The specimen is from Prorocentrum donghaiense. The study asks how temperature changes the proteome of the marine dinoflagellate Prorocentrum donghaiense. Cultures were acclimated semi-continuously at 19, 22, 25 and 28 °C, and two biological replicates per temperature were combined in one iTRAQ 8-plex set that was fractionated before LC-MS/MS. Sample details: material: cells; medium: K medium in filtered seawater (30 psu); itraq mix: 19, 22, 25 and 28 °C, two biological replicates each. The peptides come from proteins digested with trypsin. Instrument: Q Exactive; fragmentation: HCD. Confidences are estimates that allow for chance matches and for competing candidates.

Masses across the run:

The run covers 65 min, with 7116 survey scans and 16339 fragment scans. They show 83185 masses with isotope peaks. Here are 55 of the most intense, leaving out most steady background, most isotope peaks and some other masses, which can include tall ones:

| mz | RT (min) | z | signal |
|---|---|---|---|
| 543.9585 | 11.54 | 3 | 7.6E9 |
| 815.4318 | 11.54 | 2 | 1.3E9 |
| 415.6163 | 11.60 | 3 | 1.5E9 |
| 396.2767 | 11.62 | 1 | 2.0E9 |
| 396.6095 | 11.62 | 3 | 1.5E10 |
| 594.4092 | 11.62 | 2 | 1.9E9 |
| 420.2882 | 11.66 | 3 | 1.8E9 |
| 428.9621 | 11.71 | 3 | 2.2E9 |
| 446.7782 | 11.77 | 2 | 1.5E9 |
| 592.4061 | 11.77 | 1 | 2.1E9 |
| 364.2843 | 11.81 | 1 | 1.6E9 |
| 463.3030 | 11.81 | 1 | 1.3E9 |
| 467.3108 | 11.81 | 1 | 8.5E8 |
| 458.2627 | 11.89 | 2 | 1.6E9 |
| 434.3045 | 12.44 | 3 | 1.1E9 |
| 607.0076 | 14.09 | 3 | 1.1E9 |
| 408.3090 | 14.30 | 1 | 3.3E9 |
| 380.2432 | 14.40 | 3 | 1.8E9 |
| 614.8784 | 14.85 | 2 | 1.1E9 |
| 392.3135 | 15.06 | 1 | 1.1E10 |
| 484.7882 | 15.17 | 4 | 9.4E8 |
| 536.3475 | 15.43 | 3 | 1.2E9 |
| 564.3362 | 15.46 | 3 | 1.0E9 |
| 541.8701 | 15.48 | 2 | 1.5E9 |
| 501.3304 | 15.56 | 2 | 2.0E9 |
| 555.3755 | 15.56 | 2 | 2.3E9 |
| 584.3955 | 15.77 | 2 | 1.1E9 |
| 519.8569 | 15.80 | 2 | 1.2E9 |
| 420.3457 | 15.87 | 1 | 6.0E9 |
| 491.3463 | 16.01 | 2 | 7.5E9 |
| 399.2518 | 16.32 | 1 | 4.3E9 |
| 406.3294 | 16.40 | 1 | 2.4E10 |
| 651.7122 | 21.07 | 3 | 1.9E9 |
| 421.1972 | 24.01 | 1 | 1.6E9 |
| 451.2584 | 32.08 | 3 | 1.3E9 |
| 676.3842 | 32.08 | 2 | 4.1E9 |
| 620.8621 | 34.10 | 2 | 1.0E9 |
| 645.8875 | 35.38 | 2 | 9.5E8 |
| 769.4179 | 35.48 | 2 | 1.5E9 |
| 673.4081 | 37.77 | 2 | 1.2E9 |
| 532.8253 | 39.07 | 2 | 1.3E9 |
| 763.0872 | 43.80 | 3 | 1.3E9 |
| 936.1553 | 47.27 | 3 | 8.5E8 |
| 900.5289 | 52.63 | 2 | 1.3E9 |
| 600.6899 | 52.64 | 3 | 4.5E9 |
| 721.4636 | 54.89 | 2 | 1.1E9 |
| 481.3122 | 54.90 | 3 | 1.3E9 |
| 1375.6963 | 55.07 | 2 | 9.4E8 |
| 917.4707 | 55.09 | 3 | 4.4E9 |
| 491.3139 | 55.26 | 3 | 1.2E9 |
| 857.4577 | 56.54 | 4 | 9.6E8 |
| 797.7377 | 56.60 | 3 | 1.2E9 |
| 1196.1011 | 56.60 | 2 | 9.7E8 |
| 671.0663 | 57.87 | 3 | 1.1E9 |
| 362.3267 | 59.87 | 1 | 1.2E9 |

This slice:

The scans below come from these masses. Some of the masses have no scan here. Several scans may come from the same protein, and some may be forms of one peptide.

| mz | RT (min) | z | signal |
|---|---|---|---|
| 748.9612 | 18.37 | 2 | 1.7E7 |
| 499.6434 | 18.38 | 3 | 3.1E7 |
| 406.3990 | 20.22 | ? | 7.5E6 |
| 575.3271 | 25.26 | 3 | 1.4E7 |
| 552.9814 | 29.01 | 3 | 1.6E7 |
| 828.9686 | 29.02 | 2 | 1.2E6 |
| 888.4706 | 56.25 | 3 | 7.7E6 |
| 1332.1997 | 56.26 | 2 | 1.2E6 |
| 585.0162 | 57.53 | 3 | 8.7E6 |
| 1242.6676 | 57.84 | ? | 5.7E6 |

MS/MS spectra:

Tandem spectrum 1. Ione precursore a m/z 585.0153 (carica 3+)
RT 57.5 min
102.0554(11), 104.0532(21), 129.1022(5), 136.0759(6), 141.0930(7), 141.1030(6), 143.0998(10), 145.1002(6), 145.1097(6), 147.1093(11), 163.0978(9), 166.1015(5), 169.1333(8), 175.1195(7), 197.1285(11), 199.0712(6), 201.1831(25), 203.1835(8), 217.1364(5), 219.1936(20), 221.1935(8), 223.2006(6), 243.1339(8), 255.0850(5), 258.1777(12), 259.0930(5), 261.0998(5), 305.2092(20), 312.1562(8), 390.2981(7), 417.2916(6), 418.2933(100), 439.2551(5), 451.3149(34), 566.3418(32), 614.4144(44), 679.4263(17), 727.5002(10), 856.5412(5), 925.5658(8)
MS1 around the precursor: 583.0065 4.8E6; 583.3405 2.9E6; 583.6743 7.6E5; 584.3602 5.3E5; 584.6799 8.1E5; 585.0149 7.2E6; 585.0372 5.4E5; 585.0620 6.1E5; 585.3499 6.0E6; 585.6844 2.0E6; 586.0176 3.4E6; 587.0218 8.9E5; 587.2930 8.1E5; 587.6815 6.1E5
Matched peaks: y1 +K(itraq8) = 451.31, y2 +D = 566.34, y3 +L = 679.43, b1 +(itraq8)-I = 418.29, b3 +PV = 614.41, b4 +I = 727.50, b5 +E = 856.54, b6-H2O = 925.57, a1 = 390.30, int(PV-CO) = 169.13, int(PV) = 197.13, int(IE) = 243.13, int(PVIE) = 439.26, imm(E) = 102.06, imm(M) = 104.05, intact tag = 305.21
Possible sequences:
- (itraq8)-IPVIESMLDK(itraq8) (confidence 0.99)
From: a variant or close relative of Phosphoglycerate kinase (PCOR1329_LOCUS10514, A0ABN9QEV2, Prorocentrum cordatum)

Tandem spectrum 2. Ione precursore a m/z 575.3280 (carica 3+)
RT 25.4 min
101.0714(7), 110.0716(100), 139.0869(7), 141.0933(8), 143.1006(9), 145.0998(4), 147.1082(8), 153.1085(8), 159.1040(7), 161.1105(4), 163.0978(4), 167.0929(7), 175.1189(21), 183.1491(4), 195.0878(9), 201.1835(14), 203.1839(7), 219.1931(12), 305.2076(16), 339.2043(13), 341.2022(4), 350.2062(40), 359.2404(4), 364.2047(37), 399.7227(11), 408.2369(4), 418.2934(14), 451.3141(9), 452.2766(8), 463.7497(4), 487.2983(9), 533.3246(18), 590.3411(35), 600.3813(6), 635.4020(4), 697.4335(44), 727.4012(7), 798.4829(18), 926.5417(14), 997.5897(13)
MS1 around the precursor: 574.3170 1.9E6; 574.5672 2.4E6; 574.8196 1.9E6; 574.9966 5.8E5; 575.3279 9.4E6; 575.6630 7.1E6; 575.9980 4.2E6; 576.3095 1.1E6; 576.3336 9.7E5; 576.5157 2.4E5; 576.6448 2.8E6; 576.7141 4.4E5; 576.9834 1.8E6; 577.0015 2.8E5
Matched peaks: y1 +R = 175.12, y3 +IA = 359.24, y4 +Q = 487.30, y5 +L = 600.38, y6 +P = 697.43, y7 +T = 798.48, y8 +Q = 926.54, y9 +A = 997.59, b1 +(itraq8)-I = 418.29, b2 +D = 533.32, b3 +G = 590.34, b4 +H = 727.40, b4++ = 364.20, b5++ +A = 399.72, b6++ +Q = 463.75, int(GH-CO) = 167.09, int(GH) = 195.09, int(PLQ) = 339.20, imm(Q) = 101.07, imm(H) = 110.07
Possible sequences:
- (itraq8)-IDGHAQTPLQIAR (confidence 0.99)
From: Protein phosphatase (PCOR1329_LOCUS65497, A0ABN9WDH7, Prorocentrum cordatum)

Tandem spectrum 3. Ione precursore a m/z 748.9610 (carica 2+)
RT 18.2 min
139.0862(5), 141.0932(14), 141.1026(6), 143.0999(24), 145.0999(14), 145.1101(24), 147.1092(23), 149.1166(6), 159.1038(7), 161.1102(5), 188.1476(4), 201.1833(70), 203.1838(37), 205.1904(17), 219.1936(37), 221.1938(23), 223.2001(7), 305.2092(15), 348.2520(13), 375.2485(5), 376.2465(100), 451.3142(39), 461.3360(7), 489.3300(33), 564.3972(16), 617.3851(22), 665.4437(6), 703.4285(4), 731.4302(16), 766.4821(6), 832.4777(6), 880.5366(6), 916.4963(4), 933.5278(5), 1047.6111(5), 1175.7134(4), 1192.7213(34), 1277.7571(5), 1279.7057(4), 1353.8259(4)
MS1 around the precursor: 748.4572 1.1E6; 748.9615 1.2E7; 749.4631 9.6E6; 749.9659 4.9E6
Matched peaks: y1 +K(itraq8) = 451.31, y2 +L = 564.40, y3 +T = 665.44, y5 +NT = 880.54, b1 +(itraq8)-A = 376.25, b2 +L = 489.33, b3 +Q = 617.39, b4 +N = 731.43, b5 +T = 832.48, b6 +T = 933.53, b6-NH3 = 916.50, a1 = 348.25, a2 = 461.34, intact tag = 305.21
Possible sequences:
- (itraq8)-ALQNTTLK(itraq8) (confidence 0.90)
From: fructose-bisphosphate aldolase (PCOR1329_LOCUS46059, A0ABN9U939, Prorocentrum cordatum)

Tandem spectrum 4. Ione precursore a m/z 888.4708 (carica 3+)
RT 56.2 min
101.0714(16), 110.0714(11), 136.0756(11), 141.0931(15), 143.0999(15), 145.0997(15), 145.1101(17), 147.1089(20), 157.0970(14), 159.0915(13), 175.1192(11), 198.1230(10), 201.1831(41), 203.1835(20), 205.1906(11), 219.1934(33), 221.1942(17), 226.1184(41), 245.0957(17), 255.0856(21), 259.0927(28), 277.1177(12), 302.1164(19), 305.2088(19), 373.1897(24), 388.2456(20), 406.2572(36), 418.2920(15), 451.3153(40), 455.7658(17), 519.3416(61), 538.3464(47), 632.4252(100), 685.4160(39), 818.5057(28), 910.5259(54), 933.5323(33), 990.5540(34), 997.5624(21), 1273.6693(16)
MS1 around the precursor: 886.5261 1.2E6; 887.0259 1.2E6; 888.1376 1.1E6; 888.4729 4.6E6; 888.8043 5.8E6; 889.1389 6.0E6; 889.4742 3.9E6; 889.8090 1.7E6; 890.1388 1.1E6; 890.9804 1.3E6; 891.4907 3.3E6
Matched peaks: y1 +K(itraq8) = 451.32, y2 +S = 538.35, y3 +F = 685.42, y5 +PQ = 910.53, y5++ = 455.77, y6 +S = 997.56, y8 +FE = 1273.67, b1 +(itraq8)-T = 406.26, b2 +I = 519.34, b3 +I = 632.43, b4 +W = 818.51, b5 +N(deam) = 933.53, b6 +G = 990.55, int(GV) = 157.10, int(PQ-CO) = 198.12, int(PQ) = 226.12, int(PM(ox)) = 245.10, int(FE) = 277.12, int(GPM(ox)) = 302.12, imm(Q) = 101.07, imm(W) = 159.09, intact tag = 305.21
Possible sequences:
- (itraq8)-TIIWN(deam)GPM(ox)GVFESPQFSK(itraq8) (confidence 0.95)
From: Phosphoglycerate kinase (PCOR1329_LOCUS10514, A0ABN9QEV2, Prorocentrum cordatum)

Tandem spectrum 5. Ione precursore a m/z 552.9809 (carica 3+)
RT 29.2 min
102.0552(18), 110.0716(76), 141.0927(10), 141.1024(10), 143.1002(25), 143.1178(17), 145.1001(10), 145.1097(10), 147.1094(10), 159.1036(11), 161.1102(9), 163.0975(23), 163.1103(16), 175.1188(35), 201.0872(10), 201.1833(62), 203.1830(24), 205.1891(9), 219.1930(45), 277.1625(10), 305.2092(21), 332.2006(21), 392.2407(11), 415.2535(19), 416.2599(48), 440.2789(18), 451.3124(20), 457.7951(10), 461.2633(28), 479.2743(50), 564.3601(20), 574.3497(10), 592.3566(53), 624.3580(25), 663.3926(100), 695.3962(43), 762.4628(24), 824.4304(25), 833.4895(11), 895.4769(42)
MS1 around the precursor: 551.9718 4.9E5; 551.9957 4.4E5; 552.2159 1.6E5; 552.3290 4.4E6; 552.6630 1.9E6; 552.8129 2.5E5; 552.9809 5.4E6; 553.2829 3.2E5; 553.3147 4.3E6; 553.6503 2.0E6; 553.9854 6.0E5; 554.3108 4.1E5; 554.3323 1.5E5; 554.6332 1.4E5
Matched peaks: y1 +R = 175.12, y4 +GLA = 416.26, y5++ +H = 277.16, y6 +A = 624.36, y7 +A = 695.40, y8 +E = 824.43, y9 +A = 895.48, b1 +(itraq8)-S = 392.24, b2 +S = 479.27, b3 +I = 592.36, b4 +A = 663.39, b5 +V = 762.46, b6 +A = 833.49, b2-H2O = 461.26, b3-H2O = 574.35, a3 = 564.36, int(AE) = 201.09, imm(E) = 102.06, imm(H) = 110.07, intact tag = 305.21
Possible sequences:
- (itraq8)-SSIAVAEAAHGLAR (confidence 0.99)
From: fructose-bisphosphate aldolase (PCOR1329_LOCUS46059, A0ABN9U939, Prorocentrum cordatum)

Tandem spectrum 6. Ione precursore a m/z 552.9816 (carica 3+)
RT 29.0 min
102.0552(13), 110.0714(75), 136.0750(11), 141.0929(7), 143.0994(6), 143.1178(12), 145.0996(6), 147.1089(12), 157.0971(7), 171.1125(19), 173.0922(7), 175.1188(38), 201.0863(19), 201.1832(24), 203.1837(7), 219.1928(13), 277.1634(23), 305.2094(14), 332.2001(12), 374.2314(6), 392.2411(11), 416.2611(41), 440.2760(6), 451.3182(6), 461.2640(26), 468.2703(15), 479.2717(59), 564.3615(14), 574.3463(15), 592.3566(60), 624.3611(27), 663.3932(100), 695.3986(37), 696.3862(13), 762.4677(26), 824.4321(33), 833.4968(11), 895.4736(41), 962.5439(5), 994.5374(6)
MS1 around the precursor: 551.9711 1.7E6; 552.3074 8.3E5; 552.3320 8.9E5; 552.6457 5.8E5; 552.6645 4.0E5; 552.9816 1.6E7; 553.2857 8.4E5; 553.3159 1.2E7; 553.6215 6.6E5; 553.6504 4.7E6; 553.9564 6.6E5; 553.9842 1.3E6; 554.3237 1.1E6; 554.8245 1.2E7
Same precursor as scan 5 and at about the same time. The peaks in common include scan 5's b6, y1, y4, y5++, y6, y7, y8 and y9.
Matched peaks: y1 +R = 175.12, y4 +GLA = 416.26, y5++ +H = 277.16, y6 +A = 624.36, y7 +A = 695.40, y8 +E = 824.43, y9 +A = 895.47, y10 +V = 994.54, b1 +(itraq8)-S = 392.24, b2 +S = 479.27, b3 +I = 592.36, b4 +A = 663.39, b5 +V = 762.47, b6 +A = 833.50, b7 +E = 962.54, b2-H2O = 461.26, b3-H2O = 574.35, a3 = 564.36, int(AV-CO) = 143.12, int(AV) = 171.11, int(AE-CO) = 173.09, int(AE) = 201.09, imm(E) = 102.06, imm(H) = 110.07, intact tag = 305.21
Possible sequences:
- (itraq8)-SSIAVAEAAHGLAR (confidence 0.99)
From: fructose-bisphosphate aldolase (PCOR1329_LOCUS46059, A0ABN9U939, Prorocentrum cordatum)

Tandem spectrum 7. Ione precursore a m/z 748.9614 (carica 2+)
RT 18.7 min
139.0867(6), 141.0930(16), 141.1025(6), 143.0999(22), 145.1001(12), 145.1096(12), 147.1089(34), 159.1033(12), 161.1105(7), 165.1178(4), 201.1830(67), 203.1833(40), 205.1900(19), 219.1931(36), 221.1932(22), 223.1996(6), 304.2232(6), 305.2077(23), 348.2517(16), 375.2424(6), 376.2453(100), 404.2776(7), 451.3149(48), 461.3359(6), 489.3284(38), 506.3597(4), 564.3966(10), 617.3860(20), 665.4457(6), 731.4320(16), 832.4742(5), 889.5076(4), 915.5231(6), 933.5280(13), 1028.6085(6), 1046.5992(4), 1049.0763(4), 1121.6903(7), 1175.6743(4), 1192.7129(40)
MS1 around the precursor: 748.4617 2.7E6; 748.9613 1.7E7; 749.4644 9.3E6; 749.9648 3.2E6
The same precursor as scan 3. Shared peaks include scan 3's b2, b3, b4, b5, b6, y1, y2 and y3.
Matched peaks: y1 +K(itraq8) = 451.31, y2 +L = 564.40, y3 +T = 665.45, y7 = 1121.69, b1 +(itraq8)-A = 376.25, b2 +L = 489.33, b3 +Q = 617.39, b4 +N = 731.43, b5 +T = 832.47, b6 +T = 933.53, b7 +L = 1046.60, y4-NH3++ = 375.24, b6-H2O = 915.52, b7-H2O = 1028.61, a1 = 348.25, a2 = 461.34, intact tag = 305.21
Possible sequences:
- (itraq8)-ALQNTTLK(itraq8) (confidence 0.99)
From: fructose-bisphosphate aldolase (PCOR1329_LOCUS46059, A0ABN9U939, Prorocentrum cordatum)

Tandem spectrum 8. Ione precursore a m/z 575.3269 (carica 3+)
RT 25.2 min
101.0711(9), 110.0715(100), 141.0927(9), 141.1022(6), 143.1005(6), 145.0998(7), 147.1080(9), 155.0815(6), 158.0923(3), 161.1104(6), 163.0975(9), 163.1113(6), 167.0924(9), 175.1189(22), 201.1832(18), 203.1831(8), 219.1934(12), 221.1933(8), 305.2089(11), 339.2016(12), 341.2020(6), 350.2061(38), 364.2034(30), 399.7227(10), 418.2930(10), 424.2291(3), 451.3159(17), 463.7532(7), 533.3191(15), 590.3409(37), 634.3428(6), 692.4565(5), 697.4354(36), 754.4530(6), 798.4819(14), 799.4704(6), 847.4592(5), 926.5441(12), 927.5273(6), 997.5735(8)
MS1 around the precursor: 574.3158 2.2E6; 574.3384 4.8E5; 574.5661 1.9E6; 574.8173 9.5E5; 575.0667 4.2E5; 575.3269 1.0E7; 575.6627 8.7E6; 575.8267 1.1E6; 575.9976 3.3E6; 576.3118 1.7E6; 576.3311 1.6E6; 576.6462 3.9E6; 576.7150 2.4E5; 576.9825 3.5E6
Same precursor as scan 2 and at about the same time. The peaks in common include scan 2's b4++, b5++, b6++, y1, y6, y7, y8 and y9.
Matched peaks: y1 +R = 175.12, y6 = 697.44, y7 +T = 798.48, y8 +Q = 926.54, y9 +A = 997.57, b1 +(itraq8)-I = 418.29, b2 +D = 533.32, b3 +G = 590.34, b4++ +H = 364.20, b5++ +A = 399.72, b6++ +Q = 463.75, y1-NH3 = 158.09, int(PLQ) = 339.20, imm(Q) = 101.07, imm(H) = 110.07, intact tag = 305.21
Possible sequences:
- (itraq8)-IDGHAQTPLQIAR (confidence 0.99)
From: Protein phosphatase (PCOR1329_LOCUS65497, A0ABN9WDH7, Prorocentrum cordatum)

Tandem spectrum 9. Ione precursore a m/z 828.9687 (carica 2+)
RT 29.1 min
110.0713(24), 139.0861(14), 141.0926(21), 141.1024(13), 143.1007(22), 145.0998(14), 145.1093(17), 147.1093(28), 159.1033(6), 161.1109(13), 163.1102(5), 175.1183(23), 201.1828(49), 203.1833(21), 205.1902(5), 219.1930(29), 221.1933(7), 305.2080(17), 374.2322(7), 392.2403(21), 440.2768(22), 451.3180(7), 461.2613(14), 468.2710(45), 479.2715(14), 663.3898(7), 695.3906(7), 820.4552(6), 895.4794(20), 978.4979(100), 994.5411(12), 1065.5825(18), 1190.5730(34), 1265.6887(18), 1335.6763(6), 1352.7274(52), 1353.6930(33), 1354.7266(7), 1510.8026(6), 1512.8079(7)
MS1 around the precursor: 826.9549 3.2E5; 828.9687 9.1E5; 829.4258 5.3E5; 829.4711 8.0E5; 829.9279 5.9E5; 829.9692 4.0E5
Same neutral mass as scan 6, at another charge and at about the same time. The peaks in common include scan 6's b1, b2, b4, y1, y7, y9 and y10.
Matched peaks: y1 +R = 175.12, y7 = 695.39, y9 +AE = 895.48, y10 +V = 994.54, y11 +A = 1065.58, y13 +SI = 1265.69, b1 +(itraq8)-S = 392.24, b2 +S = 479.27, b4 +IA = 663.39, b2-H2O = 461.26, precursor-NH3++ = 820.46, imm(H) = 110.07
Possible sequences:
- (itraq8)-SSIAVAEAAHGLAR (confidence 0.99)
From: fructose-bisphosphate aldolase (PCOR1329_LOCUS46059, A0ABN9U939, Prorocentrum cordatum)

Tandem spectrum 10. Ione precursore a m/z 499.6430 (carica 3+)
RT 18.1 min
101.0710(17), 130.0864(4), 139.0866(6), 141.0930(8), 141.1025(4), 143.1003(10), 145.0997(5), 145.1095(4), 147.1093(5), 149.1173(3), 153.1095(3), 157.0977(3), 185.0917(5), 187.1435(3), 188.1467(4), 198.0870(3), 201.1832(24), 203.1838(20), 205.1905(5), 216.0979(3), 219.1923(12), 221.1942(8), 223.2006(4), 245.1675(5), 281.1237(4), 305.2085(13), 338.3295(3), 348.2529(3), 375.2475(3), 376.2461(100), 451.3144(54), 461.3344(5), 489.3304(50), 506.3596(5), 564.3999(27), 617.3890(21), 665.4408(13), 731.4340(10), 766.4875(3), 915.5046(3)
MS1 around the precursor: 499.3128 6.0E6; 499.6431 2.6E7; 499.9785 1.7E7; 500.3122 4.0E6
Same neutral mass as scan 3, at another charge and at about the same time. The peaks in common include scan 3's b1, b2, b3, b4, y1, y2 and y3.
Matched peaks: y1 +K(itraq8) = 451.31, y2 +L = 564.40, y3 +T = 665.44, y4 +T = 766.49, b1 +(itraq8)-A = 376.25, b2 +L = 489.33, b3 +Q = 617.39, b4 +N = 731.43, b6-H2O = 915.50, a1 = 348.25, a2 = 461.33, int(NT-H2O) = 198.09, int(NT) = 216.10, imm(Q) = 101.07, intact tag = 305.21
Possible sequences:
- (itraq8)-ALQNTTLK(itraq8) (confidence 0.90)
From: fructose-bisphosphate aldolase (PCOR1329_LOCUS46059, A0ABN9U939, Prorocentrum cordatum)

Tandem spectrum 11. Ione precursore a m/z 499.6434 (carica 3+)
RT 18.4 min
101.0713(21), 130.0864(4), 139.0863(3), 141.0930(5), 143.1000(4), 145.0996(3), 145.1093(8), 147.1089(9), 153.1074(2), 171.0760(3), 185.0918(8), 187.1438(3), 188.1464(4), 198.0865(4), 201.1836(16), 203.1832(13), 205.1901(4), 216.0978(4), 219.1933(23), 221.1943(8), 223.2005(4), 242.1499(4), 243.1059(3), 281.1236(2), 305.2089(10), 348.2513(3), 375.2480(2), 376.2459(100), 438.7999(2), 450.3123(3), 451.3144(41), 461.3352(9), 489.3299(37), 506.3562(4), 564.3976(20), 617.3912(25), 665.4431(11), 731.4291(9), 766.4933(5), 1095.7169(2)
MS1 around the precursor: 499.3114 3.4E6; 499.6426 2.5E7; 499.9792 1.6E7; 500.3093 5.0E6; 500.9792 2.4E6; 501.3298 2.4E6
The same neutral mass as scan 7, at another charge and at about the same time. Shared peaks include scan 7's b1, b2, b3, b4, y1, y2 and y3.
Matched peaks: y1 +K(itraq8) = 451.31, y2 +L = 564.40, y3 +T = 665.44, y4 +T = 766.49, b1 +(itraq8)-A = 376.25, b2 +L = 489.33, b3 +Q = 617.39, b4 +N = 731.43, a1 = 348.25, a2 = 461.34, int(NT-H2O) = 198.09, int(NT) = 216.10, int(LQ) = 242.15, int(QN) = 243.11, imm(Q) = 101.07, intact tag = 305.21
Possible sequences:
- (itraq8)-ALQNTTLK(itraq8) (confidence 0.99)
From: fructose-bisphosphate aldolase (PCOR1329_LOCUS46059, A0ABN9U939, Prorocentrum cordatum)

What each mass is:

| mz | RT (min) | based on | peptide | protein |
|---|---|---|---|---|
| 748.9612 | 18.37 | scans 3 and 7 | (itraq8)-ALQNTTLK(itraq8) | fructose-bisphosphate aldolase (A0ABN9U939) |
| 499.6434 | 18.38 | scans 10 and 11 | (itraq8)-ALQNTTLK(itraq8) | fructose-bisphosphate aldolase (A0ABN9U939) |
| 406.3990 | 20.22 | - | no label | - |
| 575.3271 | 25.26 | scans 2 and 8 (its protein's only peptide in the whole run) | (itraq8)-IDGHAQTPLQIAR | Protein phosphatase (A0ABN9WDH7) (rests on one peptide) |
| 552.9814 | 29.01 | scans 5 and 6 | (itraq8)-SSIAVAEAAHGLAR | fructose-bisphosphate aldolase (A0ABN9U939) |
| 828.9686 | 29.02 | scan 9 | (itraq8)-SSIAVAEAAHGLAR | fructose-bisphosphate aldolase (A0ABN9U939) |
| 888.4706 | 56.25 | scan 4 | (itraq8)-TIIWN(deam)GPM(ox)GVFESPQFSK(itraq8) | Phosphoglycerate kinase (A0ABN9QEV2) |
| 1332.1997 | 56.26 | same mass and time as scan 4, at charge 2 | (itraq8)-TIIWN(deam)GPM(ox)GVFESPQFSK(itraq8) | Phosphoglycerate kinase (A0ABN9QEV2) |
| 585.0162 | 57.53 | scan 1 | (itraq8)-IPVIESMLDK(itraq8) | a variant or close relative of Phosphoglycerate kinase (A0ABN9QEV2) |
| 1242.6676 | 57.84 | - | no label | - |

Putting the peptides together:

- Scans 1 and 4: 2 peptides of Phosphoglycerate kinase (PCOR1329_LOCUS10514, A0ABN9QEV2, Prorocentrum cordatum) or of its close relatives.
- Scans 3, 5, 6, 7, 9, 10 and 11: 2 peptides of fructose-bisphosphate aldolase (PCOR1329_LOCUS46059, A0ABN9U939, Prorocentrum cordatum). These scans cover residues 241-254 and 384-391 of its 444 residues.